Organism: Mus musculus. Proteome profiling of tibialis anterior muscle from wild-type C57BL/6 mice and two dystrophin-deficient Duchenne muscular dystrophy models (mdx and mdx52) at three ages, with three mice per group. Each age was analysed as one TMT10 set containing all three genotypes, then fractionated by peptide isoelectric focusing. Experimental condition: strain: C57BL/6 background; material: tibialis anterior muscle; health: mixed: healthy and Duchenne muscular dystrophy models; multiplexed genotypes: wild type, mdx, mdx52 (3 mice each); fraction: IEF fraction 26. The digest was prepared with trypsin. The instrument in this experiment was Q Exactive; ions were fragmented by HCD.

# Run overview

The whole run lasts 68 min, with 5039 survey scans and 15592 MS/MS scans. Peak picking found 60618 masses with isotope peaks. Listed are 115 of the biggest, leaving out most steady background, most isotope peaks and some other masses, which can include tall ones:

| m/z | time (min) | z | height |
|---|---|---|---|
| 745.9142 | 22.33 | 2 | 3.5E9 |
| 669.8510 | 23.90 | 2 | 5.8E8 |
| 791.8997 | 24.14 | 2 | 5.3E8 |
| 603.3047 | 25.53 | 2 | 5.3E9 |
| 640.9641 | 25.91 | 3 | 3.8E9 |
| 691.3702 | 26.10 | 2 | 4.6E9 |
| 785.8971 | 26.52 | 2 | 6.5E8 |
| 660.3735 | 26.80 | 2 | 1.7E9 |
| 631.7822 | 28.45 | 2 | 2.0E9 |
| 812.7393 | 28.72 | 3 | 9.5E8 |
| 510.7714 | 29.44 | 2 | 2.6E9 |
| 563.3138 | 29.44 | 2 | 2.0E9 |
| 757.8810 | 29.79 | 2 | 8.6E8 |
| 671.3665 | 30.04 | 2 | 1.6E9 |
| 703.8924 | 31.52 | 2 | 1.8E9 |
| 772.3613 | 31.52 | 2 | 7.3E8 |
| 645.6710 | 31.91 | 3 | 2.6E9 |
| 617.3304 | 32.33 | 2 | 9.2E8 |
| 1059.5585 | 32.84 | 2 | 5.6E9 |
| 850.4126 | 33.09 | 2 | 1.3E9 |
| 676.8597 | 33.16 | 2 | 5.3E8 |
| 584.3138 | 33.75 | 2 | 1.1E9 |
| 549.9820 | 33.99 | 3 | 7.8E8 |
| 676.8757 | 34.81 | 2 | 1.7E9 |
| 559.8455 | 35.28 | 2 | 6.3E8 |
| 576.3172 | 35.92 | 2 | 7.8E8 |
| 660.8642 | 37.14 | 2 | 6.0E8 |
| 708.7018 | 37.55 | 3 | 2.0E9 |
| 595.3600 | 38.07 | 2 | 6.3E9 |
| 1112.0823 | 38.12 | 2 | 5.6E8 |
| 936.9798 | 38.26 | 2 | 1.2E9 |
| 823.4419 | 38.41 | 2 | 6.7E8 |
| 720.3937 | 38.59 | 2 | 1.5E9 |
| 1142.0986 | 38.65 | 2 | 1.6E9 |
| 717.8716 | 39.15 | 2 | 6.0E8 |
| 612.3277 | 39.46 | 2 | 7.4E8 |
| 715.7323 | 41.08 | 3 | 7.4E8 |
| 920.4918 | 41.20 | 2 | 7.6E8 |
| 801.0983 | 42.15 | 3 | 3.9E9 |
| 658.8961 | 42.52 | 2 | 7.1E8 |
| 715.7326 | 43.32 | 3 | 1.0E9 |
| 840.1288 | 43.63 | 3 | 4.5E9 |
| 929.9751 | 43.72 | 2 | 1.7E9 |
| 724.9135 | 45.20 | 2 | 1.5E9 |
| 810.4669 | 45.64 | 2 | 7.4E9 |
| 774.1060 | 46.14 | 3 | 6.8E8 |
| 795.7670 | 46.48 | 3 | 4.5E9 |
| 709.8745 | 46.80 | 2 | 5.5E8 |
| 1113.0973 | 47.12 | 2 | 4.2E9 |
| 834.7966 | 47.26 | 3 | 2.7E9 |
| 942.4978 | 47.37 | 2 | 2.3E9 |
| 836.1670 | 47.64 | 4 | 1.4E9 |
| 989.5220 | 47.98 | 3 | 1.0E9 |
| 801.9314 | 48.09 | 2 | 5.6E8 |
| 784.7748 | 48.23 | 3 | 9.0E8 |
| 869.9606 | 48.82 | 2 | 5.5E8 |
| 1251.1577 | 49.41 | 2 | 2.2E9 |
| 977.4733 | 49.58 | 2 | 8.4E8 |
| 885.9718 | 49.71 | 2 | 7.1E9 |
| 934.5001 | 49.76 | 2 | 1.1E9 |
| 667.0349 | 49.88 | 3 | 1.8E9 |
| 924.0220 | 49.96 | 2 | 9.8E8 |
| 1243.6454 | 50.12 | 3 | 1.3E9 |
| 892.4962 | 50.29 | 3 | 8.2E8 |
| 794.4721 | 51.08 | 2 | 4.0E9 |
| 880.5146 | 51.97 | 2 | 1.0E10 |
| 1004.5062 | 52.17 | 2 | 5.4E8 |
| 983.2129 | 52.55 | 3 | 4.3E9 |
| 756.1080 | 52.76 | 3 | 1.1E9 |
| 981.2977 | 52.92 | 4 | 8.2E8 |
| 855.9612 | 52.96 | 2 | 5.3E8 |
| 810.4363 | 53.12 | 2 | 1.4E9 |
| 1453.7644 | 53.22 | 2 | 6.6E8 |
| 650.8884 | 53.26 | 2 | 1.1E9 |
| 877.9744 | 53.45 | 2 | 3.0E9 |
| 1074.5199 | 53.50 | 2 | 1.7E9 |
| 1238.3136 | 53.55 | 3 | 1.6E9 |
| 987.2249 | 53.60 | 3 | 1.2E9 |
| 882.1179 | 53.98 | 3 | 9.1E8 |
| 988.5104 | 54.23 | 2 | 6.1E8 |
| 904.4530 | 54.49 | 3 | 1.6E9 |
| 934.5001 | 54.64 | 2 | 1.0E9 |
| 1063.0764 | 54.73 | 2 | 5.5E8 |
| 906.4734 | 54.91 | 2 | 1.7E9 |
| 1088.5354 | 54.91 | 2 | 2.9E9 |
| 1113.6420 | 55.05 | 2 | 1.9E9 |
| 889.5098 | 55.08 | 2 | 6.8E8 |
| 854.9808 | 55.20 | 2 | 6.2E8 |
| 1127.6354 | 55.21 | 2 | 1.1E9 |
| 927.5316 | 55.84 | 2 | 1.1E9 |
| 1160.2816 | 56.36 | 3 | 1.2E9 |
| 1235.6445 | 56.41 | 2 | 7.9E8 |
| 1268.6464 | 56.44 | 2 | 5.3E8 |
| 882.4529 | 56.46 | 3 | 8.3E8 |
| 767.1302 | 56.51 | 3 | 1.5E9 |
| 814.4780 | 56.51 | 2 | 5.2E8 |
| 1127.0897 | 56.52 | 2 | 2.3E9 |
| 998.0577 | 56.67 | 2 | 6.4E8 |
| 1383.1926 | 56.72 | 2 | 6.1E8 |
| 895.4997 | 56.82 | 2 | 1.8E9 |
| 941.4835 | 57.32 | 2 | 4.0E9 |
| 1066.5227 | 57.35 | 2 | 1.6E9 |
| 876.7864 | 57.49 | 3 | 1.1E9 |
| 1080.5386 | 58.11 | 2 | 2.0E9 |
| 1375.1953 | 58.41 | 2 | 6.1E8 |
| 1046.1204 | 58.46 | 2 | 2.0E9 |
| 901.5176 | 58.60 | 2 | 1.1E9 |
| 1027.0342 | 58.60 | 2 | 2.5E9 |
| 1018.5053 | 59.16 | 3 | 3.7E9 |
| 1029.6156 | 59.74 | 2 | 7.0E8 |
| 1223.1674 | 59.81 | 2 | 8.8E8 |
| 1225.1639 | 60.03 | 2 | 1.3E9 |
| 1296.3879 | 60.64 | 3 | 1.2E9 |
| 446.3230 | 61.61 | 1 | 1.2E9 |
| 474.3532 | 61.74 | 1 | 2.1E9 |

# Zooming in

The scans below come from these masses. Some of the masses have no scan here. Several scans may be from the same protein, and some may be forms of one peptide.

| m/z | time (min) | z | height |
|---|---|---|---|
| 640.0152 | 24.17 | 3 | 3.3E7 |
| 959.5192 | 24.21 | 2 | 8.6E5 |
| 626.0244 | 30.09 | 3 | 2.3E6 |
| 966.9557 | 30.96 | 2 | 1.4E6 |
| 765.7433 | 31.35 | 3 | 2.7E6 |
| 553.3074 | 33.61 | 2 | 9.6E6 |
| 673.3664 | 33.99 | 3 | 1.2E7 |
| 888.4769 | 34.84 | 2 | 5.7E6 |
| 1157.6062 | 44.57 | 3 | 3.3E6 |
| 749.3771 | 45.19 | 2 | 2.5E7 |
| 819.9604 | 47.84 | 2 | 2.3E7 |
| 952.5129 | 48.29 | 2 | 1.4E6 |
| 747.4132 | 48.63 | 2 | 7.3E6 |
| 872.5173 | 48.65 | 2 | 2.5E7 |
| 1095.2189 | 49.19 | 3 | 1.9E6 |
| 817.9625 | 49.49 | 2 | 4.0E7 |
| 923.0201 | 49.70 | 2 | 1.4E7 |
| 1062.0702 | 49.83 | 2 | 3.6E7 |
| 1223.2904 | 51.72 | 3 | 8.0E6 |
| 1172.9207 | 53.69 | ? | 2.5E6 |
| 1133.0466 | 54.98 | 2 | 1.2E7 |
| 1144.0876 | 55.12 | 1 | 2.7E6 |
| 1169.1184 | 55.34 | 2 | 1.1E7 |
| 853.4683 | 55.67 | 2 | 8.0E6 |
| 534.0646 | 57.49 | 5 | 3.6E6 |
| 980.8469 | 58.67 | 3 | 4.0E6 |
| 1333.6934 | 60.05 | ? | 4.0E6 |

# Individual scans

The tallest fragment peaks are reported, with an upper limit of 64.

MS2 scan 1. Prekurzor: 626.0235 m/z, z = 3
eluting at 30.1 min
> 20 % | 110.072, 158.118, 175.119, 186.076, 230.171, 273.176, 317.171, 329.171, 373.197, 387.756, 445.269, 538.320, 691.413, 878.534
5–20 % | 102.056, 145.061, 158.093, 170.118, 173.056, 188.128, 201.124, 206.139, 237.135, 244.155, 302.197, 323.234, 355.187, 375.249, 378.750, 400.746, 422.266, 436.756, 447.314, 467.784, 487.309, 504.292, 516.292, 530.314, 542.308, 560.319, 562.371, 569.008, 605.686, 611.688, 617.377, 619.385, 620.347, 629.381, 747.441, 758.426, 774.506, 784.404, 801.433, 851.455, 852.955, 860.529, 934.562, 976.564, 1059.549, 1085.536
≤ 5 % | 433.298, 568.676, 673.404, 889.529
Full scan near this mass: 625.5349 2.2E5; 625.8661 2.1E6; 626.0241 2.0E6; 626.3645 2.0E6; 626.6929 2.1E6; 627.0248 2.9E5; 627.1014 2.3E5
Peaks accounted for: {"y(1)": 175.12, "y(3)^2+": 323.23, "y(4)": 774.51, "y(4)^2+": 387.76, "y(5)": 889.53, "y(5)^2+": 445.27, "y(6)": 976.56, "y(12)^2+": 758.43, "y(1)-NH3": 158.09, "y(4)-H2O^2+": 378.75, "y(5)-NH3^2+": 436.76, "precursor-NH3^3+": 620.35, "imm. E": 102.06, "tag ion": 230.17}
Match: [TMT6plex]-MVTGNPASDEIK[TMT6plex]R
Assignment confidence: 65%
Other contenders: [TMT6plex]-SGAPVGSSGMAK[TMT6plex]RGR (10%)
The fragments do not clearly separate these candidates.
Source protein: von Willebrand factor (Vwf, Q8CIZ8), if the peptide is right

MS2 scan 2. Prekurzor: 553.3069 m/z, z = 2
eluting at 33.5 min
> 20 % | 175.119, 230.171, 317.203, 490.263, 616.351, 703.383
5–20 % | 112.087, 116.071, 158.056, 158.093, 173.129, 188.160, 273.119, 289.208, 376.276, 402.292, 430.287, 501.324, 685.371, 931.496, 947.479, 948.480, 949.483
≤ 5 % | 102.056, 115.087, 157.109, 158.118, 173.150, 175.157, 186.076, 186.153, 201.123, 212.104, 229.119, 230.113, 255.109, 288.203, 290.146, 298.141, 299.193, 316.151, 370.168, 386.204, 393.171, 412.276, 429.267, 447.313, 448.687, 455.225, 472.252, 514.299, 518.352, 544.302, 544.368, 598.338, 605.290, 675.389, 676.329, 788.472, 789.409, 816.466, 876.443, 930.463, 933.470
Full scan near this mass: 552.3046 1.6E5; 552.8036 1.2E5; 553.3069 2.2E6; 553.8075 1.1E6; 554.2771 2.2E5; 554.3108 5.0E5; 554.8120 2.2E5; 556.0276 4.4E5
Peaks accounted for: {"y(1)": 175.12, "y(2)": 290.15, "y(4)": 490.26, "y(5)": 605.29, "y(6)": 676.33, "y(7)": 789.41, "b(1)": 317.20, "b(2)": 430.29, "b(3)": 501.32, "b(4)": 616.35, "b(5)": 703.38, "b(6)": 816.47, "b(7)": 931.50, "y(1)-H2O": 157.11, "y(1)-NH3": 158.09, "y(2)-NH3": 273.12, "y(3)-NH3": 386.20, "y(4)-H2O": 472.25, "b(2)-H2O": 412.28, "b(4)-H2O": 598.34, "b(5)-H2O": 685.37, "a(1)": 289.21, "a(2)": 402.29, "a(5)": 675.39, "a(6)": 788.47, "precursor-H2O^2+": 544.30, "int. SL-CO": 173.13, "int. SL": 201.12, "int. LD": 229.12, "int. DSL-H2O": 298.14, "int. DSL": 316.15, "imm. R-NH3": 112.09, "tag ion": 230.17}
Match: [TMT6plex]-SLADSLDR
Assignment confidence: 99%
Other contenders: none in contention
Source protein: Exosome complex exonuclease RRP44 (Dis3, Q9CSH3)

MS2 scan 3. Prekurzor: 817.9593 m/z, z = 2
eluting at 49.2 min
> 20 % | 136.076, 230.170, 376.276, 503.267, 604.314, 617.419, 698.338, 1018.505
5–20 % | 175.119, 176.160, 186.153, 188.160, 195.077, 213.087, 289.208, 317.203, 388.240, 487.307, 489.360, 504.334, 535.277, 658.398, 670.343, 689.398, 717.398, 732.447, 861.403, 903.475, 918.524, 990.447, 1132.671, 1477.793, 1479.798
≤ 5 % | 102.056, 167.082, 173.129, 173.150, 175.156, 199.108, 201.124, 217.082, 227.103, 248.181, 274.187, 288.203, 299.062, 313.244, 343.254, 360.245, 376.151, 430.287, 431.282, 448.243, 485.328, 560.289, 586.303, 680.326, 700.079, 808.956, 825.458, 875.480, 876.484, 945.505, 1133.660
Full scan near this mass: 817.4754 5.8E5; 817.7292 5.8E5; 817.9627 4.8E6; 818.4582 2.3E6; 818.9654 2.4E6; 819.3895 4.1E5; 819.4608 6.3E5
Peaks accounted for: {"y(1)": 376.28, "y(2)": 504.33, "y(3)": 617.42, "y(4)": 732.45, "y(5)": 918.52, "b(1)": 317.20, "b(2)": 388.24, "b(3)": 503.27, "b(4)": 604.31, "b(5)": 717.40, "b(6)": 903.48, "b(7)": 1018.51, "y(2)-NH3": 487.31, "b(4)-H2O": 586.30, "a(1)": 289.21, "a(2)": 360.25, "a(6)": 875.48, "precursor-H2O^2+": 808.96, "int. DT": 217.08, "tag ion": 230.17, "a(6) isotope": 876.48}
Match: [TMT6plex]-SADTLWDIQK[TMT6plex]
Assignment confidence: 99%
Other contenders: none in contention
Source protein: L-lactate dehydrogenase B chain (Ldhb, P16125)

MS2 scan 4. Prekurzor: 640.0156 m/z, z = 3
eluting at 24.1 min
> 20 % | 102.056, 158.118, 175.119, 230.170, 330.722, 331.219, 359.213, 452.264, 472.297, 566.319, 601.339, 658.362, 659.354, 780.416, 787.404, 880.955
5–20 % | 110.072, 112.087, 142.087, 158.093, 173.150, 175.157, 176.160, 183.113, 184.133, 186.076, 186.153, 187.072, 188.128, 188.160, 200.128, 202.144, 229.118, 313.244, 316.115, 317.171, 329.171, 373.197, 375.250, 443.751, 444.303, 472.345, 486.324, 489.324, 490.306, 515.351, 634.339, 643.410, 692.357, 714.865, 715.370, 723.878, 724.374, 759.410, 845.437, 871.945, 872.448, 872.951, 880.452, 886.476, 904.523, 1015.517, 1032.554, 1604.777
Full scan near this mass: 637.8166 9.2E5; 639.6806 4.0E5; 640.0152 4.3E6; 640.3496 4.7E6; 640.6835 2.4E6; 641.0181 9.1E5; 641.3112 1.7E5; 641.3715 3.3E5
Peaks accounted for: {"y(1)": 175.12, "y(3)^2+": 330.72, "y(5)^2+": 452.26, "y(7)^2+": 566.32, "y(9)^2+": 659.35, "y(10)^2+": 723.88, "y(11)^2+": 780.42, "b(1)": 359.21, "b(2)": 472.30, "b(3)": 601.34, "b(4)": 658.36, "b(5)": 787.40, "b(6)": 886.48, "b(7)": 1015.52, "y(1)-NH3": 158.09, "y(2)-NH3": 515.35, "y(3)-NH3": 643.41, "y(5)-NH3^2+": 443.75, "y(10)-H2O^2+": 714.87, "a(1)": 331.22, "a(2)": 444.30, "a(5)": 759.41, "precursor-NH3^3+": 634.34, "int. EG": 187.07, "int. EV": 229.12, "int. EGE": 316.12, "int. QK[TMT6plex]": 486.32, "imm. E": 102.06, "imm. R-NH3": 112.09, "tag ion": 230.17, "y(10)-H2O^2+ isotope": 715.37, "y(10)^2+ isotope": 724.37}
Match: [TMT6plex]-ELEGEVENEQK[TMT6plex]R
Assignment confidence: 99%
Other contenders: none in contention
Source protein: Myosin-1 (Myh1, Q5SX40) (or a close relative)

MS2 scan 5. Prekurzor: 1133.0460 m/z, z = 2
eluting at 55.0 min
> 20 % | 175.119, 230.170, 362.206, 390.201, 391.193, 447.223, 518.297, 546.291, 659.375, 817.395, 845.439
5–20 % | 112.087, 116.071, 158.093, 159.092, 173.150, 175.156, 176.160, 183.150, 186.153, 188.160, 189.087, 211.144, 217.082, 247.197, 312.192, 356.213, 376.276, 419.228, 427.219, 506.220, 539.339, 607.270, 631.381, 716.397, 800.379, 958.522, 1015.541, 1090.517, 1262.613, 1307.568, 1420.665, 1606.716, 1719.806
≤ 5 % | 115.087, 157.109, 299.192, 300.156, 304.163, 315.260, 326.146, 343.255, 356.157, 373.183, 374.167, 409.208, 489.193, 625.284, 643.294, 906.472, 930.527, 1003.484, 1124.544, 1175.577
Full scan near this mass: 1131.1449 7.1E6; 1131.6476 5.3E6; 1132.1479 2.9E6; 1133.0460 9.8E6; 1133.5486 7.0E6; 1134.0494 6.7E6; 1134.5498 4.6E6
Peaks accounted for: {"y(1)": 175.12, "y(2)": 304.16, "y(3)": 391.19, "y(4)": 506.22, "y(5)": 607.27, "y(8)": 1003.48, "y(9)": 1090.52, "y(11)": 1307.57, "y(12)": 1420.67, "y(14)": 1606.72, "y(15)": 1719.81, "b(1)": 390.20, "b(2)": 447.22, "b(3)": 546.29, "b(4)": 659.38, "b(5)": 716.40, "b(6)": 845.44, "b(7)": 958.52, "b(8)": 1015.54, "b(9)": 1175.58, "b(10)": 1262.61, "y(1)-H2O": 157.11, "y(1)-NH3": 158.09, "y(3)-H2O": 373.18, "y(3)-NH3": 374.17, "y(4)-NH3": 489.19, "y(7)-NH3": 800.38, "a(1)": 362.21, "a(2)": 419.23, "a(3)": 518.30, "a(4)": 631.38, "a(7)": 930.53, "int. PL-CO": 183.15, "int. TD-CO": 189.09, "int. PL": 211.14, "int. TD": 217.08, "int. IGE": 300.16, "int. PLT": 312.19, "int. PLTD": 427.22, "int. PLTDSE": 643.29, "imm. R-NH3": 112.09, "imm. W": 159.09, "tag ion": 230.17}
Match: [TMT6plex]-C[Carbamidomethyl]GVIGEIGC[Carbamidomethyl]SWPLTDSER
Assignment confidence: 99%
Other contenders: none in contention
Source protein: N-acetyltaurine hydrolase (Pter, Q60866)

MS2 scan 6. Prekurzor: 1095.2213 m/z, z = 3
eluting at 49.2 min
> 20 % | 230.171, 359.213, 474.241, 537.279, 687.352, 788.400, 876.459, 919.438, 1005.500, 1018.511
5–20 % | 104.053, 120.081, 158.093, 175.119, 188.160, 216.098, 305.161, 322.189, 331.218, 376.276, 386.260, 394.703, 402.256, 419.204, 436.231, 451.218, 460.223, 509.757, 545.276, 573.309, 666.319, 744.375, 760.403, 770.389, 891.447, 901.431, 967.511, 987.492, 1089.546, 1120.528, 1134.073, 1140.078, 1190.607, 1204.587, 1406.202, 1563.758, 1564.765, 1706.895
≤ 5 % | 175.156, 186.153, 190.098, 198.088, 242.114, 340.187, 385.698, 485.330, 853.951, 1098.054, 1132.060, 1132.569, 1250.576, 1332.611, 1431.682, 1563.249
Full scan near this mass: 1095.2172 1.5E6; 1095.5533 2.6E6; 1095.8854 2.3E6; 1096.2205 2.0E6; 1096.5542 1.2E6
Peaks accounted for: {"y(1)": 175.12, "y(2)": 322.19, "y(3)": 436.23, "y(4)": 537.28, "y(5)": 666.32, "y(7)": 876.46, "y(8)": 1005.50, "y(9)": 1120.53, "y(12)": 1706.90, "y(12)^2+": 853.95, "y(14)^2+": 967.51, "y(16)^2+": 1098.05, "b(1)": 359.21, "b(2)": 474.24, "b(3)": 573.31, "b(4)": 687.35, "b(5)": 788.40, "b(6)": 919.44, "b(7)": 1018.51, "b(8)": 1089.55, "b(16)^2+": 1140.08, "b(17)^2+": 1204.59, "y(1)-NH3": 158.09, "y(2)-NH3": 305.16, "y(3)-NH3": 419.20, "y(8)-H2O": 987.49, "b(5)-H2O": 770.39, "b(6)-H2O": 901.43, "b(10)-H2O": 1332.61, "b(11)-H2O": 1431.68, "a(1)": 331.22, "a(5)": 760.40, "a(6)": 891.45, "int. NT-H2O": 198.09, "int. NT": 216.10, "int. EPL": 340.19, "imm. M": 104.05, "imm. F": 120.08, "tag ion": 230.17}
Match: [TMT6plex]-EDVNTMVAC[Carbamidomethyl]TVQTQK[TMT6plex]DEPLETNFR
Assignment confidence: 99%
Other contenders: none in contention
Source protein: LIM and calponin homology domains 1 (Limch1, A0A571BG24)

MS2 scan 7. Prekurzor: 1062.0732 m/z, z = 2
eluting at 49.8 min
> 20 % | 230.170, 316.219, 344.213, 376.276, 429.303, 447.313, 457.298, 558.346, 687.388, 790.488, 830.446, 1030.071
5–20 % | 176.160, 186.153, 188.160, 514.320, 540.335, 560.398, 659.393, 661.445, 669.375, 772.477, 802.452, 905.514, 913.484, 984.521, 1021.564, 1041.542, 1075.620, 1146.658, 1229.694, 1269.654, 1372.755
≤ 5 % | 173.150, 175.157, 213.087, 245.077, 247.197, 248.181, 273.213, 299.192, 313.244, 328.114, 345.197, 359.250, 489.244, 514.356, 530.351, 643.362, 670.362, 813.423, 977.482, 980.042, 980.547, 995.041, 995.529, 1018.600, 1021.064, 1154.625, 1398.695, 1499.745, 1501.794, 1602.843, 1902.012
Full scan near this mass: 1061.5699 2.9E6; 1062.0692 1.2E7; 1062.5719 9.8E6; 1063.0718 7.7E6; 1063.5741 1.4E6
Peaks accounted for: {"y(1)": 376.28, "y(2)": 447.31, "y(3)": 560.40, "y(4)": 661.45, "y(5)": 790.49, "y(6)": 905.51, "y(7)": 1018.60, "y(8)": 1075.62, "y(9)": 1146.66, "b(1)": 344.21, "b(2)": 457.30, "b(3)": 558.35, "b(4)": 687.39, "b(5)": 830.45, "b(6)": 977.48, "y(1)-NH3": 359.25, "y(5)-H2O": 772.48, "y(10)-CH4SO": 1229.69, "y(11)-CH4SO": 1372.76, "y(12)-CH4SO": 1501.79, "y(13)-CH4SO": 1602.84, "b(3)-H2O": 540.34, "b(4)-H2O": 669.38, "b(4)-NH3": 670.36, "b(5)-NH3": 813.42, "b(6)-CH4SO": 913.48, "b(7)-CH4SO": 984.52, "b(8)-CH4SO": 1041.54, "b(9)-CH4SO": 1154.63, "b(10)-CH4SO": 1269.65, "b(11)-CH4SO": 1398.70, "b(12)-CH4SO": 1499.75, "a(1)": 316.22, "a(2)": 429.30, "a(3)": 530.35, "a(4)": 659.39, "a(5)": 802.45, "precursor-CH4SO^2+": 1030.07, "int. DE": 245.08, "tag ion": 230.17}
Match: [TMT6plex]-NLTEE[Methyl]M[Oxidation]AGLDETIAK[TMT6plex]
Assignment confidence: 90%
Other contenders: none in contention
Source protein: Myosin-1 (Myh1, Q5SX40) (or a close relative)

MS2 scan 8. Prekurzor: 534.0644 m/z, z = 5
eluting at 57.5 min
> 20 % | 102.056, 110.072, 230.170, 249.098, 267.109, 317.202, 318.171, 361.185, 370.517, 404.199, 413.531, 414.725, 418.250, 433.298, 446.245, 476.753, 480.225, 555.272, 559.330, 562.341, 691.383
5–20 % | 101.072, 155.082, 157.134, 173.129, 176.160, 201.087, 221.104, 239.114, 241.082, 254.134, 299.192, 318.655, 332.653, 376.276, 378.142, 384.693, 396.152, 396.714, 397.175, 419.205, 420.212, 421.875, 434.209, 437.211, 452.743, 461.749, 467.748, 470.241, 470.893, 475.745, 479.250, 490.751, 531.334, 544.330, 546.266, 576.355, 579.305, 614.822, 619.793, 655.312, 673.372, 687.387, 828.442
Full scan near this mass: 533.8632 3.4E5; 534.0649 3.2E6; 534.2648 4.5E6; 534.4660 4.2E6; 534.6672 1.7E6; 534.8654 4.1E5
Peaks accounted for: {"y(1)": 376.28, "y(2)": 433.30, "y(3)": 562.34, "y(4)": 691.38, "y(5)": 828.44, "y(5)^2+": 414.73, "y(6)^2+": 479.25, "y(8)^2+": 579.31, "y(9)^2+": 614.82, "b(1)": 317.20, "b(2)": 446.25, "b(3)": 559.33, "b(4)": 687.39, "y(3)-H2O": 544.33, "y(4)-H2O": 673.37, "y(6)-H2O^2+": 470.24, "a(2)": 418.25, "a(3)": 531.33, "int. EA": 201.09, "int. EH-CO": 239.11, "int. EH-H2O": 249.10, "int. EH": 267.11, "int. EHE-H2O": 378.14, "int. EHE": 396.15, "imm. Q": 101.07, "imm. E": 102.06, "imm. H": 110.07, "tag ion": 230.17}
Match: [TMT6plex]-SELQAALEEAEASLEHEEGK[TMT6plex] + a calcium ion in place of two protons (+37.947 Da) (site open)
Assignment confidence: 90%
Other contenders: none in contention
Source protein: Myosin-1 (Myh1, Q5SX40)

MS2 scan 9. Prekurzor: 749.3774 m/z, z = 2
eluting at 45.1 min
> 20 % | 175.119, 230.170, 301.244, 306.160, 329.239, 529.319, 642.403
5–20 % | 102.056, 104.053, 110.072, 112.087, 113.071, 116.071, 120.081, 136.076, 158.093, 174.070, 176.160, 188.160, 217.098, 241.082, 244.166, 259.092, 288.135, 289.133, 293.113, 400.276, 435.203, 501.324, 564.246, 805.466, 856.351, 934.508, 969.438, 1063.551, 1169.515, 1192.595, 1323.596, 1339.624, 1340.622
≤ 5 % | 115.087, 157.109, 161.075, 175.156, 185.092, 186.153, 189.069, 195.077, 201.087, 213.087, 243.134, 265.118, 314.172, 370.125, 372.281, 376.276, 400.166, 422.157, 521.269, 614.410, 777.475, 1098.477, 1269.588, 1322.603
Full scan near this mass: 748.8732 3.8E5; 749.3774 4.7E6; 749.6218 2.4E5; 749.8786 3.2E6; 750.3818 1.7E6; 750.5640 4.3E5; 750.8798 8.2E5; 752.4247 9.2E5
Peaks accounted for: {"y(1)": 175.12, "y(2)": 306.16, "y(3)": 435.20, "y(4)": 564.25, "y(6)": 856.35, "y(7)": 969.44, "y(8)": 1098.48, "y(9)": 1169.52, "b(1)": 329.24, "b(2)": 400.28, "b(3)": 529.32, "b(4)": 642.40, "b(5)": 805.47, "b(6)": 934.51, "b(7)": 1063.55, "b(8)": 1192.60, "y(1)-H2O": 157.11, "y(1)-NH3": 158.09, "y(2)-NH3": 289.13, "a(1)": 301.24, "a(2)": 372.28, "a(3)": 501.32, "a(4)": 614.41, "a(5)": 777.48, "int. AE": 201.09, "int. EE-H2O": 241.08, "int. EL": 243.13, "int. EE": 259.09, "int. YE-CO": 265.12, "int. YE": 293.11, "int. AEL": 314.17, "int. YEE": 422.16, "imm. E": 102.06, "imm. M": 104.05, "imm. R-NH3": 112.09, "imm. Y": 136.08, "tag ion": 230.17}
Match: [TMT6plex]-VAELYEEEMR
Assignment confidence: 99%
Other contenders: none in contention
Source protein: Desmin (Des, P31001)

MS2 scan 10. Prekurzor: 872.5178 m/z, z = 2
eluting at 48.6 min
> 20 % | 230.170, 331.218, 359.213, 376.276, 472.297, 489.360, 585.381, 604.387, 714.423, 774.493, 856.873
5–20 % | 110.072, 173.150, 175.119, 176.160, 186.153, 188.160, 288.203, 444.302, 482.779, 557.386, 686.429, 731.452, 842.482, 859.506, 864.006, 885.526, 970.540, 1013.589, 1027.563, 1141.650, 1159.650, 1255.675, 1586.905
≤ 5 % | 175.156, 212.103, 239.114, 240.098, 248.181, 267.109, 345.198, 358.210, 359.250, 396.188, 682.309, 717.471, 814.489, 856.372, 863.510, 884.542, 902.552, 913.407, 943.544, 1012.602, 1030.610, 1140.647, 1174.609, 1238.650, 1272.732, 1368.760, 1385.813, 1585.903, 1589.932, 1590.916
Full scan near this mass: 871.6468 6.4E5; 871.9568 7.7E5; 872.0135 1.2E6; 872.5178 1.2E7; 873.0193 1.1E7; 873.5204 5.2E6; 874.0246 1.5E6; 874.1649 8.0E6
Peaks accounted for: {"y(1)": 376.28, "y(2)": 489.36, "y(3)": 604.39, "y(4)": 717.47, "y(5)": 774.49, "y(6)": 902.55, "y(7)": 1030.61, "y(8)": 1159.65, "y(9)": 1272.73, "y(10)": 1385.81, "b(1)": 359.21, "b(2)": 472.30, "b(3)": 585.38, "b(4)": 714.42, "b(5)": 842.48, "b(6)": 970.54, "b(7)": 1027.56, "b(8)": 1140.65, "b(9)": 1255.68, "b(10)": 1368.76, "y(1)-NH3": 359.25, "y(6)-H2O": 884.54, "y(6)-NH3": 885.53, "y(7)-H2O": 1012.60, "y(7)-NH3": 1013.59, "y(8)-H2O": 1141.65, "b(9)-NH3": 1238.65, "a(1)": 331.22, "a(2)": 444.30, "a(3)": 557.39, "a(4)": 686.43, "a(5)": 814.49, "precursor-H2O^2+": 863.51, "precursor-NH3^2+": 864.01, "tag ion": 230.17}
Match: [TMT6plex]-ELLEQQGIDIK[TMT6plex]
Assignment confidence: 99%
Other contenders: none in contention
Source protein: Kinesin-like protein KIF1C (Kif1c, O35071)

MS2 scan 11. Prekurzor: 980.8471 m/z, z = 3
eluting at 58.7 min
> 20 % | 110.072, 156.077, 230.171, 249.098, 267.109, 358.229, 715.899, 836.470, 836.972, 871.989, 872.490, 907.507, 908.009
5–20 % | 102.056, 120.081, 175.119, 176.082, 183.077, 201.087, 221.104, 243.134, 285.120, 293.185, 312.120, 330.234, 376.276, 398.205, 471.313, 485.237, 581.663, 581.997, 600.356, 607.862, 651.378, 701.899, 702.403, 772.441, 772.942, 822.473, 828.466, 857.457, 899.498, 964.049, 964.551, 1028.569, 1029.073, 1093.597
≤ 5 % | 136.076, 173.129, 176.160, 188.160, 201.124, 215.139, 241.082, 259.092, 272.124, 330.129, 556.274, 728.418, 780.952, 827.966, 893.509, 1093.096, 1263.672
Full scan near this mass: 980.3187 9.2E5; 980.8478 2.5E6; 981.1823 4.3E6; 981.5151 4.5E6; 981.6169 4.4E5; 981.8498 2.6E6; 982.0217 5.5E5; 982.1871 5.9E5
Peaks accounted for: {"y(1)": 156.08, "y(2)": 285.12, "y(3)": 398.21, "y(4)": 485.24, "y(5)": 556.27, "b(1)": 358.23, "b(2)": 471.31, "b(3)": 600.36, "b(4)": 728.42, "b(5)": 857.46, "b(6)^2+": 607.86, "b(7)^2+": 651.38, "b(8)^2+": 715.90, "b(9)^2+": 772.44, "b(10)^2+": 836.47, "b(11)^2+": 871.99, "b(12)^2+": 907.51, "b(13)^2+": 964.05, "b(14)^2+": 1028.57, "b(15)^2+": 1093.10, "y(2)-H2O": 267.11, "a(1)": 330.23, "int. SL-CO": 173.13, "int. EA-H2O": 183.08, "int. EA": 201.09, "int. SL": 201.12, "int. IE-CO": 215.14, "int. EE-H2O": 241.08, "int. IE": 243.13, "int. EE": 259.09, "int. AEA": 272.12, "int. EEA-H2O": 312.12, "int. EEA": 330.13, "int. QEK[TMT6plex]S": 702.40, "imm. E": 102.06, "imm. H": 110.07, "tag ion": 230.17, "b(9)^2+ isotope": 772.94, "b(10)^2+ isotope": 836.97, "b(11)^2+ isotope": 872.49, "b(12)^2+ isotope": 908.01, "b(14)^2+ isotope": 1029.07, "b(15)^2+ isotope": 1093.60}
Match: [TMT6plex]-QIEQEK[TMT6plex]SELQAALEEAEASLEH
Assignment confidence: 99%
Other contenders: none in contention
Source protein: Myosin-1 (Myh1, Q5SX40)

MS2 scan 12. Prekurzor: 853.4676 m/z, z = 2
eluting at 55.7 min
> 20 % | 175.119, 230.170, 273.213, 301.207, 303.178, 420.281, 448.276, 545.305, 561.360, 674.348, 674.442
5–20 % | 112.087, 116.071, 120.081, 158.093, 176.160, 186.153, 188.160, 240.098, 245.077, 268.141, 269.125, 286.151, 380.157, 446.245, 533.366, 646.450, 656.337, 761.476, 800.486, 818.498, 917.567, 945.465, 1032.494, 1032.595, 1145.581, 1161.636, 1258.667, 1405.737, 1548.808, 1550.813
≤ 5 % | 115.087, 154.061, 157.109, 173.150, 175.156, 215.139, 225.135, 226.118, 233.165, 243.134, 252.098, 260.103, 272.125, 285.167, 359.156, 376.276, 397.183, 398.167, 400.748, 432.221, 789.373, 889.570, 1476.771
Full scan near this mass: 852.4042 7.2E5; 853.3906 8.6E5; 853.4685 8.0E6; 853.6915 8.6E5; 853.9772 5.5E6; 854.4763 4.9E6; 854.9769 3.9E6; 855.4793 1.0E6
Peaks accounted for: {"y(1)": 175.12, "y(2)": 303.18, "y(3)": 432.22, "y(4)": 545.31, "y(5)": 674.35, "y(6)": 789.37, "y(8)": 945.47, "y(9)": 1032.49, "y(10)": 1145.58, "y(11)": 1258.67, "y(12)": 1405.74, "b(1)": 301.21, "b(2)": 448.28, "b(3)": 561.36, "b(4)": 674.44, "b(5)": 761.48, "b(6)": 818.50, "b(7)": 917.57, "b(8)": 1032.60, "b(9)": 1161.64, "y(1)-H2O": 157.11, "y(1)-NH3": 158.09, "y(2)-H2O": 285.17, "y(2)-NH3": 286.15, "y(5)-H2O": 656.34, "b(6)-H2O": 800.49, "a(1)": 273.21, "a(2)": 420.28, "a(3)": 533.37, "a(4)": 646.45, "a(7)": 889.57, "int. EL-CO": 215.14, "int. EL": 243.13, "int. DE": 245.08, "int. GVD": 272.13, "int. SGVD": 359.16, "imm. R-NH3": 112.09, "imm. F": 120.08, "tag ion": 230.17}
Match: [TMT6plex]-AFLLSGVDELEQR
Assignment confidence: 99%
Other contenders: none in contention
Source protein: von Willebrand factor (Vwf, Q8CIZ8)

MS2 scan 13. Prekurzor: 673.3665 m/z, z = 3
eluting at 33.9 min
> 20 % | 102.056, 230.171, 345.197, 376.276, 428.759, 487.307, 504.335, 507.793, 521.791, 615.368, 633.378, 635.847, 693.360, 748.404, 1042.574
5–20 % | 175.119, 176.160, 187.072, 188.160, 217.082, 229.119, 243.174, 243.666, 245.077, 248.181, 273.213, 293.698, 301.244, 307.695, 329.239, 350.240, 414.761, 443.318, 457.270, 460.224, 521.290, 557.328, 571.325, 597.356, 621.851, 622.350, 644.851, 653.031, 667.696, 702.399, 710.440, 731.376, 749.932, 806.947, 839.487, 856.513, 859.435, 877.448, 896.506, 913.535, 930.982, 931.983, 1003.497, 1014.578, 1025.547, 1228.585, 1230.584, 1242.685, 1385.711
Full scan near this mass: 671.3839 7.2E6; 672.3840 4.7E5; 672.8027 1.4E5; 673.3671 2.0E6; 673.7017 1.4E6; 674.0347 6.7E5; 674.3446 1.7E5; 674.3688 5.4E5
Peaks accounted for: {"y(1)": 376.28, "y(2)": 504.34, "y(3)": 633.38, "y(4)": 748.40, "y(5)": 877.45, "b(1)": 329.24, "b(2)^2+": 243.17, "b(3)^2+": 307.70, "b(5)": 856.51, "b(5)^2+": 428.76, "b(6)": 913.54, "b(6)^2+": 457.27, "b(7)": 1042.57, "b(7)^2+": 521.79, "b(8)^2+": 571.33, "b(9)^2+": 635.85, "b(10)": 1385.71, "b(10)^2+": 693.36, "y(2)-NH3": 487.31, "y(3)-H2O": 615.37, "y(4)-NH3": 731.38, "y(5)-H2O": 859.44, "b(3)-NH3": 597.36, "b(4)-NH3": 710.44, "b(5)-NH3": 839.49, "b(6)-NH3": 896.51, "b(7)-NH3": 1025.55, "a(1)": 301.24, "a(7)": 1014.58, "precursor-NH3^3+": 667.70, "int. EG": 187.07, "int. EN[Deamidated]-CO": 217.08, "int. EV": 229.12, "int. EN[Deamidated]": 245.08, "imm. E": 102.06, "tag ion": 230.17}
Match: [TMT6plex]-VRELEGEVEN[Deamidated]EQK[TMT6plex]
Assignment confidence: 99%
Other contenders: none in contention
Source protein: Myosin-1 (Myh1, Q5SX40) (or a close relative)

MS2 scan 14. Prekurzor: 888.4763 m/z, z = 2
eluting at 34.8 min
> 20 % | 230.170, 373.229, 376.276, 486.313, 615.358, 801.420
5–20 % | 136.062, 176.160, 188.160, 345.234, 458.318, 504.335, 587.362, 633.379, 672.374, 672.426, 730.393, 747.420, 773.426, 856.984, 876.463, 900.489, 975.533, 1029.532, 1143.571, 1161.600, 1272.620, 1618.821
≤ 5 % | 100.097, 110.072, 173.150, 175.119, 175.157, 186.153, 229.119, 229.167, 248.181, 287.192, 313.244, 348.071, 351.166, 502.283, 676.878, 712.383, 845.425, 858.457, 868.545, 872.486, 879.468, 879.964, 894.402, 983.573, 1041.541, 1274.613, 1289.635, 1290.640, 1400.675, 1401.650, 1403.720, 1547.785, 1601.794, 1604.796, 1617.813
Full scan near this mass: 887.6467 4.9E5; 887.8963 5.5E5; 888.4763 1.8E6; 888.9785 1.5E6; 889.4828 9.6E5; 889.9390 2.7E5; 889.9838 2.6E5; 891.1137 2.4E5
Compared with scan 13, the neutral mass is about 242.14 Da lighter. The peaks in common include scan 13's y(1), y(2) and y(3). Moved by the same mass: scan 13's b(10) to 1143.57 (b(8) here).
Peaks accounted for: {"y(1)": 376.28, "y(2)": 504.34, "y(3)": 633.38, "y(4)": 747.42, "y(5)": 876.46, "y(6)": 975.53, "y(8)": 1161.60, "y(9)": 1290.64, "y(10)": 1403.72, "b(1)": 373.23, "b(2)": 486.31, "b(3)": 615.36, "b(4)": 672.37, "b(5)": 801.42, "b(6)": 900.49, "b(7)": 1029.53, "b(8)": 1143.57, "b(9)": 1272.62, "b(10)": 1400.68, "y(4)-NH3": 730.39, "y(5)-H2O": 858.46, "a(1)": 345.23, "a(2)": 458.32, "a(3)": 587.36, "a(5)": 773.43, "precursor-H2O^2+": 879.47, "precursor-NH3^2+": 879.96, "int. EV": 229.12, "tag ion": 230.17}
Match: [TMT6plex]-E[Methyl]LEGEVENEQK[TMT6plex]
Assignment confidence: 90%
Other contenders: none in contention
Source protein: Myosin-1 (Myh1, Q5SX40) (or a close relative)

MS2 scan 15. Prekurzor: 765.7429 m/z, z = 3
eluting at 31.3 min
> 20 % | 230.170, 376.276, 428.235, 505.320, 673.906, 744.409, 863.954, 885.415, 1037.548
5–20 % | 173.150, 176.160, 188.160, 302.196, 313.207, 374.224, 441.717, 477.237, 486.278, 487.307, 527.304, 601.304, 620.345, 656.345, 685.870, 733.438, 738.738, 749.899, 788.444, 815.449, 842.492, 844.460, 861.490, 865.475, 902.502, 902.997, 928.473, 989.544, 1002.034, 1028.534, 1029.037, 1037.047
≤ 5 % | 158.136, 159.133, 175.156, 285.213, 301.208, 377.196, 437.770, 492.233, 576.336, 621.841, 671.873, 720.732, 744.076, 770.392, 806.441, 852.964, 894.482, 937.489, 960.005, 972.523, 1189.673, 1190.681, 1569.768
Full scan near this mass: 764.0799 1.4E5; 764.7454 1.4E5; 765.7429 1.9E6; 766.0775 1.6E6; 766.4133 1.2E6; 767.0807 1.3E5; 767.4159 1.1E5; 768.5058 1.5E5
Peaks accounted for: {"y(1)": 376.28, "y(2)": 505.32, "y(3)": 620.35, "y(4)": 733.44, "y(5)": 861.49, "y(6)": 989.54, "y(7)^2+": 673.91, "y(9)^2+": 788.44, "y(10)^2+": 852.96, "y(11)^2+": 902.50, "y(12)^2+": 960.01, "b(2)": 492.23, "y(2)-H2O": 487.31, "y(5)-NH3": 844.46, "y(6)-NH3": 972.52, "y(6)-H2O^2+": 486.28, "b(2)-CH4SO": 428.24, "b(3)-CH4SO": 527.30, "b(4)-CH4SO": 656.35, "b(5)-CH4SO": 770.39, "b(6)-CH4SO": 885.42, "precursor-CH4SO^3+": 744.41, "tag ion": 230.17, "y(11)^2+ isotope": 903.00}
Match: [TMT6plex]-M[Oxidation]DVENDK[TMT6plex]QQLDEK[TMT6plex]
Assignment confidence: 99%
Other contenders: none in contention
Source protein: Myosin-1 (Myh1, Q5SX40)

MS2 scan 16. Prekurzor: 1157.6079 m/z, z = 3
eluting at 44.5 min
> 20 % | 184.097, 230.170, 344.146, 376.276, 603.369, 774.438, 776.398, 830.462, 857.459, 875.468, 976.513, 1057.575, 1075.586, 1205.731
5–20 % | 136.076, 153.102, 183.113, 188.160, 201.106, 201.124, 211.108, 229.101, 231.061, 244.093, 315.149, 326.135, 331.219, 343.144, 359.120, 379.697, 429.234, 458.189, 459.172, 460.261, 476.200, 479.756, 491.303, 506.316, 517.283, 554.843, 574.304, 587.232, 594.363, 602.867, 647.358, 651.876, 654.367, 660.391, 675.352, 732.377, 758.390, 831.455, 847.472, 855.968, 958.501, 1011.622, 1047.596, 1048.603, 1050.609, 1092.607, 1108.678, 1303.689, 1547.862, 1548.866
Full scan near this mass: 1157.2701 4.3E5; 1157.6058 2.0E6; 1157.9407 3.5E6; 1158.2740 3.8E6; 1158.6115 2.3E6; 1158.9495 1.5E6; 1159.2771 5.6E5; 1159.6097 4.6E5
Peaks accounted for: {"y(1)": 376.28, "y(2)": 491.30, "y(3)": 654.37, "y(4)": 1011.62, "y(4)^2+": 506.32, "y(5)": 1108.68, "y(5)^2+": 554.84, "y(6)": 1205.73, "y(6)^2+": 603.37, "y(7)^2+": 660.39, "y(9)": 1547.86, "y(9)^2+": 774.44, "y(10)^2+": 855.97, "b(1)": 331.22, "b(2)": 460.26, "b(3)": 517.28, "b(4)": 574.30, "b(5)": 675.35, "b(6)": 776.40, "b(7)": 875.47, "b(8)": 976.51, "b(9)": 1075.59, "b(10)": 1303.69, "y(6)-H2O^2+": 594.36, "y(7)-NH3^2+": 651.88, "b(6)-H2O": 758.39, "b(7)-H2O": 857.46, "b(8)-H2O": 958.50, "b(9)-H2O": 1057.58, "a(5)": 647.36, "a(7)": 847.47, "a(9)": 1047.60, "int. TV-H2O": 183.11, "int. PM-CO": 201.11, "int. TV": 201.12, "int. PM": 229.10, "int. DD": 231.06, "int. DQ": 244.09, "int. PMN": 343.14, "int. K[Succinyl]D": 344.15, "int. DDQ": 359.12, "int. TVK[Succinyl]": 429.23, "int. DDQV": 458.19, "int. K[Succinyl]DD": 459.17, "int. K[Succinyl]DDQ": 587.23, "int. PPK[TMT6plex]YD": 830.46, "imm. Y": 136.08, "tag ion": 230.17, "a(9) isotope": 1048.60, "y(9) isotope": 1548.87}
Match: [TMT6plex]-TEGGTTVTVK[Succinyl]DDQVYPMNPPK[TMT6plex]YDK[TMT6plex]
Assignment confidence: 90%
Other contenders: none in contention
Source protein: Myosin-1 (Myh1, Q5SX40)

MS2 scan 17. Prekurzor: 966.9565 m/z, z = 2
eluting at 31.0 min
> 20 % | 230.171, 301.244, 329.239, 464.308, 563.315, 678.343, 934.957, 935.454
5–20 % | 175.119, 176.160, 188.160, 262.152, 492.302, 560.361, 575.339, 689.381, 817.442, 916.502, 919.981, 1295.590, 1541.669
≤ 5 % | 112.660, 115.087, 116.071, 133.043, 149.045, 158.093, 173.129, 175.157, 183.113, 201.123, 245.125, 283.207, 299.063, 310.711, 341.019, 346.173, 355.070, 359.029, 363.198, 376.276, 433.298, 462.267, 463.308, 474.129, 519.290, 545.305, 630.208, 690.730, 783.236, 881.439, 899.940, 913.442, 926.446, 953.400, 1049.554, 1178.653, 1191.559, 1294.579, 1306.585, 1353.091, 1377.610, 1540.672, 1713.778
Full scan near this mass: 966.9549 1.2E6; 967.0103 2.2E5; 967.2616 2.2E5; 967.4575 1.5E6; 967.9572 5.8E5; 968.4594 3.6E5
Peaks accounted for: {"y(1)": 175.12, "y(2)": 262.15, "y(3)": 363.20, "y(4)": 462.27, "y(5)": 563.32, "y(6)": 678.34, "y(8)": 953.40, "y(11)": 1294.58, "b(1)": 329.24, "b(2)": 492.30, "b(5)": 881.44, "y(1)-NH3": 158.09, "y(2)-NH3": 245.13, "y(3)-NH3": 346.17, "y(5)-H2O": 545.31, "y(12)-CH4SO": 1377.61, "y(13)-CH4SO": 1540.67, "b(3)-CH4SO": 575.34, "b(4)-CH4SO": 689.38, "b(5)-CH4SO": 817.44, "a(1)": 301.24, "a(2)": 464.31, "precursor-CH4SO^2+": 934.96, "int. TV-CO": 173.13, "int. TV-H2O": 183.11, "int. TV": 201.12, "imm. C(cam)": 133.04, "tag ion": 230.17, "precursor-CH4SO^2+ isotope": 935.45}
Match: [TMT6plex]-VYM[Oxidation]NQVC[Carbamidomethyl]DDTVTSR
Assignment confidence: 99%
Other contenders: none in contention
Source protein: Armadillo repeat-containing X-linked protein 3 (Armcx3, Q8BHS6)

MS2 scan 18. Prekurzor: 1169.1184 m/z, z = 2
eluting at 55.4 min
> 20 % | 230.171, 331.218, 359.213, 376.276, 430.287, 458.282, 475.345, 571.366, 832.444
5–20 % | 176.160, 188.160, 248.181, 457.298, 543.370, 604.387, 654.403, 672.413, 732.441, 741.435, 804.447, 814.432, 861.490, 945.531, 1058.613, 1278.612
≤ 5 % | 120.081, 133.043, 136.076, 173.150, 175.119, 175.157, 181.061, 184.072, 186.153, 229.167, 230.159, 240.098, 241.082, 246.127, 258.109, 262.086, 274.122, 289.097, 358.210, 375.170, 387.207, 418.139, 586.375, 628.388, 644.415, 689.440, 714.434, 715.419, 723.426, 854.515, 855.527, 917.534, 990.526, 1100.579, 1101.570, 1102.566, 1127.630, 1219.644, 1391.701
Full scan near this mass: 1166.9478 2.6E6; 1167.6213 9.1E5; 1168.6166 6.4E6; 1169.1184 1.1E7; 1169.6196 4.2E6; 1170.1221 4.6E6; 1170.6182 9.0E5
Peaks accounted for: {"y(1)": 376.28, "y(2)": 475.35, "y(3)": 604.39, "y(4)": 732.44, "y(5)": 861.49, "y(6)": 990.53, "y(8)": 1278.61, "y(9)": 1391.70, "b(1)": 359.21, "b(2)": 458.28, "b(3)": 571.37, "b(4)": 672.41, "b(5)": 832.44, "b(6)": 945.53, "b(7)": 1058.61, "y(3)-H2O": 586.38, "y(4)-H2O": 714.43, "y(4)-NH3": 715.42, "y(7)-H2O": 1100.58, "y(7)-NH3": 1101.57, "b(4)-H2O": 654.40, "b(5)-H2O": 814.43, "a(1)": 331.22, "a(2)": 430.29, "a(3)": 543.37, "a(4)": 644.42, "a(5)": 804.45, "a(6)": 917.53, "int. QE-H2O": 240.10, "int. C[Carbamidomethyl]I-CO": 246.13, "int. QE": 258.11, "int. TC[Carbamidomethyl]": 262.09, "int. C[Carbamidomethyl]I": 274.12, "int. C[Carbamidomethyl]Q": 289.10, "int. LTC[Carbamidomethyl]": 375.17, "int. C[Carbamidomethyl]IL": 387.21, "int. C[Carbamidomethyl]QE": 418.14, "imm. C(cam)": 133.04, "tag ion": 230.17, "y(7)-NH3 isotope": 1102.57}
Match: [TMT6plex]-EVLTC[Carbamidomethyl]ILC[Carbamidomethyl]QEEQEVK[TMT6plex] selected as M+1
Assignment confidence: 99%
Other contenders: none in contention
Source protein: E3 ubiquitin-protein ligase UBR1 (Ubr1, O70481)

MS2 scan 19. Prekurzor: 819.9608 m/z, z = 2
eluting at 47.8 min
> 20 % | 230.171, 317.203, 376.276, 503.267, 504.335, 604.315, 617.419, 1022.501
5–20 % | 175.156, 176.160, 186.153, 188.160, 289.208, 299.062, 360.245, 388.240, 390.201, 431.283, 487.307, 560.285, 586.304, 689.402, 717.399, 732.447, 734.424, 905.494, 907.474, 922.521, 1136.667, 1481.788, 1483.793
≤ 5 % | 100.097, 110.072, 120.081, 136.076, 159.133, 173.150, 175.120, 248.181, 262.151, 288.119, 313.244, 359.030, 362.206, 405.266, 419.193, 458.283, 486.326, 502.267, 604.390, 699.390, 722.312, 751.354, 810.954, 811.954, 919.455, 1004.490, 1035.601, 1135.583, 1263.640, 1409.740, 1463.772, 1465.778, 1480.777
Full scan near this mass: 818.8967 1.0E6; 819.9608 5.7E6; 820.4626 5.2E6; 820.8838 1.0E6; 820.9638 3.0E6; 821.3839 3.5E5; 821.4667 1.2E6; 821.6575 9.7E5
Relative to scan 3, the neutral mass is about 4.00 Da heavier. The peaks in common include that scan's b(2), b(3), b(4), b(5), y(1), y(2), y(3) and y(4). Shifted by that mass: that scan's b(6) to 907.47, b(7) to 1022.50, y(5) to 922.52.
Peaks accounted for: {"y(1)": 376.28, "y(2)": 504.34, "y(3)": 617.42, "y(4)": 732.45, "y(5)": 922.52, "y(6)": 1035.60, "b(1)": 317.20, "b(2)": 388.24, "b(3)": 503.27, "b(4)": 604.32, "b(5)": 717.40, "b(6)": 907.47, "b(7)": 1022.50, "b(8)": 1135.58, "b(9)": 1263.64, "y(2)-H2O": 486.33, "y(2)-NH3": 487.31, "y(5)-NH3": 905.49, "b(4)-H2O": 586.30, "b(5)-H2O": 699.39, "b(7)-H2O": 1004.49, "a(1)": 289.21, "a(2)": 360.25, "a(5)": 689.40, "precursor-H2O^2+": 810.95, "int. ADT": 288.12, "int. LW[Trp->Kynurenin]D": 419.19, "tag ion": 230.17}
Match: [TMT6plex]-SADTLW[Trp->Kynurenin]DIQK[TMT6plex]
Assignment confidence: 90%
Other contenders: none in contention
Source protein: L-lactate dehydrogenase B chain (Ldhb, P16125)

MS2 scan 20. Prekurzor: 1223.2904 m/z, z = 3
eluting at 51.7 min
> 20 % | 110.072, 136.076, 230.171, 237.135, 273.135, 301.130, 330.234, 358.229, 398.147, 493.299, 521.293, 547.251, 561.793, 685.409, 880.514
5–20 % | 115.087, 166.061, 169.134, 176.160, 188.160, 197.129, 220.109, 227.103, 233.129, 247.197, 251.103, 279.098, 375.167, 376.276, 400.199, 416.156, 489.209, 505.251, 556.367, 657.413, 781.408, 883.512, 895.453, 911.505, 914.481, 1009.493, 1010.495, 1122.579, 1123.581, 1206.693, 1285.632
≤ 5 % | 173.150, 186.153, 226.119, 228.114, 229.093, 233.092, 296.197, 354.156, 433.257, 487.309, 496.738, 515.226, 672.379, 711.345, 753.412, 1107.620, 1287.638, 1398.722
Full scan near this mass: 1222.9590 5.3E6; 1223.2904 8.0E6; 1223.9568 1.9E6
Peaks accounted for: {"y(4)": 547.25, "b(1)": 358.23, "b(2)": 521.29, "b(4)": 781.41, "b(5)": 895.45, "b(6)": 1009.49, "b(7)": 1122.58, "b(8)": 1285.63, "b(9)": 1398.72, "a(1)": 330.23, "a(2)": 493.30, "a(4)": 753.41, "int. PVV": 296.20, "int. PYN": 375.17, "int. VHY": 400.20, "int. HYD": 416.16, "int. PVVH": 433.26, "int. PYNN": 489.21, "int. VHYD": 515.23, "int. PTK[TMT6plex]": 556.37, "int. PTK[TMT6plex]E": 685.41, "int. PVVHYD": 711.35, "int. PTK[TMT6plex]EPE": 911.51, "imm. H": 110.07, "imm. Y": 136.08, "tag ion": 230.17, "b(6) isotope": 1010.50, "b(7) isotope": 1123.58}
Match: [TMT6plex]-QYPYNNLYLERGGDPTK[TMT6plex]EPEPVVHYDI selected as M+3
Assignment confidence: 85%
Other contenders: none in contention
Source protein: NADH dehydrogenase [ubiquinone] 1 beta subcomplex subunit 8, mitochondrial (Ndufb8, Q9D6J5)

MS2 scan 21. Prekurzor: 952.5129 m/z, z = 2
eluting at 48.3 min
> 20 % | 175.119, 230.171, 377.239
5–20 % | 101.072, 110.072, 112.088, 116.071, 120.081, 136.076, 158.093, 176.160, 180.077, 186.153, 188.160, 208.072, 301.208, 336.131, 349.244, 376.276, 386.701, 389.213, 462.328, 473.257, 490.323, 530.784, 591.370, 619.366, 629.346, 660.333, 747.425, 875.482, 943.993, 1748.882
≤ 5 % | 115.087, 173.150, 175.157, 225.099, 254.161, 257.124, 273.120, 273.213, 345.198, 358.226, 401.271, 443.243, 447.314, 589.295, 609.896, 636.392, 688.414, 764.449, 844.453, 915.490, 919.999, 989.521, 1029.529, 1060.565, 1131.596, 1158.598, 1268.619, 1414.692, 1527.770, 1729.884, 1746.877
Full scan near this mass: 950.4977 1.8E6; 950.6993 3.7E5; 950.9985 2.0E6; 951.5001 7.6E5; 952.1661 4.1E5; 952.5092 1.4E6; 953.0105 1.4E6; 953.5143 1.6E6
Peaks accounted for: {"y(1)": 175.12, "y(3)": 389.21, "y(5)": 589.30, "y(6)": 660.33, "y(8)": 844.45, "y(9)": 915.49, "y(10)": 1029.53, "y(13)": 1414.69, "y(14)": 1527.77, "b(1)": 377.24, "b(2)": 490.32, "b(3)": 619.37, "b(4)": 747.43, "b(5)": 875.48, "b(6)": 989.52, "b(7)": 1060.57, "b(8)": 1131.60, "b(14)": 1729.88, "y(1)-NH3": 158.09, "y(2)-NH3": 273.12, "y(12)-NH3": 1268.62, "a(1)": 349.24, "a(2)": 462.33, "a(3)": 591.37, "precursor-NH3^2+": 943.99, "int. QQ": 257.12, "imm. Q": 101.07, "imm. R-NH3": 112.09, "imm. F": 120.08, "tag ion": 230.17}
Match: [TMT6plex]-FLEQQNAALAAEVN[Deamidated]R
Assignment confidence: 99%
Other contenders: none in contention
Source protein: Desmin (Des, P31001)

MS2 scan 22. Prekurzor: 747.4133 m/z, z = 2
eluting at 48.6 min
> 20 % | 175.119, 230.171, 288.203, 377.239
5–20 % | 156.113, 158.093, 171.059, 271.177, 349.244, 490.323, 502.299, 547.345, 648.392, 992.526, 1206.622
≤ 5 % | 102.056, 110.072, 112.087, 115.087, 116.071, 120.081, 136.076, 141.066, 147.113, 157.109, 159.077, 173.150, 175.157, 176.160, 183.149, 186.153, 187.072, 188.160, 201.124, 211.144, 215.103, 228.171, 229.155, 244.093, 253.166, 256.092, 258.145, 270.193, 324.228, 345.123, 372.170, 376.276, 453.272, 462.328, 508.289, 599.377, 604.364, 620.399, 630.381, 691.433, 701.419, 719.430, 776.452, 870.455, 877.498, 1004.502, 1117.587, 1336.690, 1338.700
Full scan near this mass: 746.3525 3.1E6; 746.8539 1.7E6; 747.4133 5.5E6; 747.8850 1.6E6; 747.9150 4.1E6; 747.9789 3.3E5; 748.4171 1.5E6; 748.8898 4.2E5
Peaks accounted for: {"y(1)": 175.12, "y(2)": 288.20, "y(4)": 502.30, "y(10)": 1004.50, "y(11)": 1117.59, "b(1)": 377.24, "b(2)": 490.32, "b(3)": 547.35, "b(4)": 648.39, "b(5)": 719.43, "b(6)": 776.45, "b(7)": 877.50, "b(8)": 992.53, "b(10)": 1206.62, "y(1)-H2O": 157.11, "y(1)-NH3": 158.09, "y(2)-H2O": 270.19, "y(2)-NH3": 271.18, "b(4)-H2O": 630.38, "b(5)-H2O": 701.42, "a(1)": 349.24, "a(2)": 462.33, "a(4)": 620.40, "a(5)": 691.43, "int. GT-H2O": 141.07, "int. GT": 159.08, "int. DV": 215.10, "imm. R-NH3": 112.09, "imm. F": 120.08, "tag ion": 230.17}
Match: [TMT6plex]-FLGTAGTDVDLR
Assignment confidence: 99%
Other contenders: none in contention
Source protein: FH1/FH2 domain-containing protein 1 (Fhod1, Q6P9Q4)

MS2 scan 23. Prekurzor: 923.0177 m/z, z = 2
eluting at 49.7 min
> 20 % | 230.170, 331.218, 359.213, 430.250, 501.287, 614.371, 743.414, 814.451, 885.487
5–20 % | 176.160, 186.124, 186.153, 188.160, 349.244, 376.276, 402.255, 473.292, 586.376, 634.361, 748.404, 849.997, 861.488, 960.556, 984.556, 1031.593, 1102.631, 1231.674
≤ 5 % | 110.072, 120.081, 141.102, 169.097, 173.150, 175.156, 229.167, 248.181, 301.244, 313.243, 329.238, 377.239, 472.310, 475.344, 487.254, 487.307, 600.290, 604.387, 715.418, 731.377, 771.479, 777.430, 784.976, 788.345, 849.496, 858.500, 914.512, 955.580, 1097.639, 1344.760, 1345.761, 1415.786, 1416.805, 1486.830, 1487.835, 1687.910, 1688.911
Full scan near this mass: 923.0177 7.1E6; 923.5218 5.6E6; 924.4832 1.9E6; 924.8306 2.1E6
Peaks accounted for: {"y(3)": 634.36, "y(4)": 748.40, "y(5)": 861.49, "y(6)": 960.56, "y(7)": 1031.59, "y(8)": 1102.63, "y(9)": 1231.67, "y(10)": 1344.76, "y(11)": 1415.79, "y(12)": 1486.83, "b(1)": 359.21, "b(2)": 430.25, "b(3)": 501.29, "b(4)": 614.37, "b(5)": 743.41, "b(6)": 814.45, "b(7)": 885.49, "b(8)": 984.56, "b(9)": 1097.64, "b(11)^2+": 784.98, "b(12)^2+": 849.50, "y(4)-NH3": 731.38, "a(1)": 331.22, "a(2)": 402.26, "a(3)": 473.29, "a(4)": 586.38, "a(5)": 715.42, "precursor-NH3^2+": 914.51, "int. NK[TMT6plex]": 472.31, "int. K[TMT6plex]E": 487.31, "tag ion": 230.17, "y(10) isotope": 1345.76, "y(12) isotope": 1487.84}
Match: [TMT6plex]-EAALEAAVLNK[TMT6plex]EE
Assignment confidence: 90%
Other contenders: none in contention
Source protein: Constitutive coactivator of PPAR-gamma-like protein 1 (FAM120A, Q6A0A9)

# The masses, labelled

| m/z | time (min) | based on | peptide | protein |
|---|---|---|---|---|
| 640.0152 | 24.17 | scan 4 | [TMT6plex]-ELEGEVENEQK[TMT6plex]R | Myh1 (or a close relative) |
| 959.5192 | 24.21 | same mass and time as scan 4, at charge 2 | [TMT6plex]-ELEGEVENEQK[TMT6plex]R | Myh1 (or a close relative) |
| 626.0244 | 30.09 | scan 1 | [TMT6plex]-MVTGNPASDEIK[TMT6plex]R (uncertain) | Vwf, if the peptide is right |
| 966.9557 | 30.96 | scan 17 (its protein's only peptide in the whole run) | [TMT6plex]-VYM[Oxidation]NQVC[Carbamidomethyl]DDTVTSR | Armcx3 (rests on one peptide) |
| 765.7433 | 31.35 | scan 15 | [TMT6plex]-M[Oxidation]DVENDK[TMT6plex]QQLDEK[TMT6plex] | Myh1 |
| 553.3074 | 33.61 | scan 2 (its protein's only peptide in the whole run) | [TMT6plex]-SLADSLDR | Dis3 (rests on one peptide) |
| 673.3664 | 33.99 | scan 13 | [TMT6plex]-VRELEGEVEN[Deamidated]EQK[TMT6plex] | Myh1 (or a close relative) |
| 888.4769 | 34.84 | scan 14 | [TMT6plex]-E[Methyl]LEGEVENEQK[TMT6plex] | Myh1 (or a close relative) |
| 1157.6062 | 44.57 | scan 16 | [TMT6plex]-TEGGTTVTVK[Succinyl]DDQVYPMNPPK[TMT6plex]YDK[TMT6plex] | Myh1 |
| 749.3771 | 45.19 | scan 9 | [TMT6plex]-VAELYEEEMR | Des |
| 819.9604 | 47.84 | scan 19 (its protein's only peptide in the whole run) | [TMT6plex]-SADTLW[Trp->Kynurenin]DIQK[TMT6plex] | Ldhb (rests on one peptide) |
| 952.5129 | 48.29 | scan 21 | [TMT6plex]-FLEQQNAALAAEVN[Deamidated]R | Des |
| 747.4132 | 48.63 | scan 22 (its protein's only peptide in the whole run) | [TMT6plex]-FLGTAGTDVDLR | Fhod1 (rests on one peptide) |
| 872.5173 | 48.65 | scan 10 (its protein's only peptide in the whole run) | [TMT6plex]-ELLEQQGIDIK[TMT6plex] | Kif1c (rests on one peptide) |
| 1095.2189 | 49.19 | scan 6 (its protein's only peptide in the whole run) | [TMT6plex]-EDVNTMVAC[Carbamidomethyl]TVQTQK[TMT6plex]DEPLETNFR | Limch1 (rests on one peptide) |
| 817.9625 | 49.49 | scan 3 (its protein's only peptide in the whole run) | [TMT6plex]-SADTLWDIQK[TMT6plex] | Ldhb (rests on one peptide) |
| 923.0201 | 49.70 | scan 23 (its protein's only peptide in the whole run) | [TMT6plex]-EAALEAAVLNK[TMT6plex]EE | FAM120A (rests on one peptide) |
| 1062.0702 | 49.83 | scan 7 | [TMT6plex]-NLTEE[Methyl]M[Oxidation]AGLDETIAK[TMT6plex] | Myh1 (or a close relative) |
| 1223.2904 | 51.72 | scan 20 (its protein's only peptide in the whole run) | [TMT6plex]-QYPYNNLYLERGGDPTK[TMT6plex]EPEPVVHYDI selected as M+3 | Ndufb8 (rests on one peptide) |
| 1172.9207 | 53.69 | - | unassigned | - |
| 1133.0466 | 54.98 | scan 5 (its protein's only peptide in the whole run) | [TMT6plex]-C[Carbamidomethyl]GVIGEIGC[Carbamidomethyl]SWPLTDSER | Pter (rests on one peptide) |
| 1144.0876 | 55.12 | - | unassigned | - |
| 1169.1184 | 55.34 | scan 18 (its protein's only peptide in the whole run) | [TMT6plex]-EVLTC[Carbamidomethyl]ILC[Carbamidomethyl]QEEQEVK[TMT6plex] selected as M+1 | Ubr1 (rests on one peptide) |
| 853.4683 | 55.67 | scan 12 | [TMT6plex]-AFLLSGVDELEQR | Vwf |
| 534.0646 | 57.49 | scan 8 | [TMT6plex]-SELQAALEEAEASLEHEEGK[TMT6plex] with a calcium ion in place of two protons (+37.947 Da) (unlocalised) | Myh1 |
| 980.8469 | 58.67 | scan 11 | [TMT6plex]-QIEQEK[TMT6plex]SELQAALEEAEASLEH | Myh1 |
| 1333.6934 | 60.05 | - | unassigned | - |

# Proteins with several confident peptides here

- Scans 4, 7, 8, 11, 13, 14, 15 and 16: 8 peptides of Myosin-1 (Myh1, Q5SX40). These scans cover residues 64-87, 984-998, 1074-1086, 1539-1564 and 1826-1839 of its 1942 residues. 4 of the peptides could also come from a close relative.
- Scans 9 and 21: 2 peptides of Desmin (Des, P31001). These scans cover residues 127-141 and 150-159 of its 469 residues.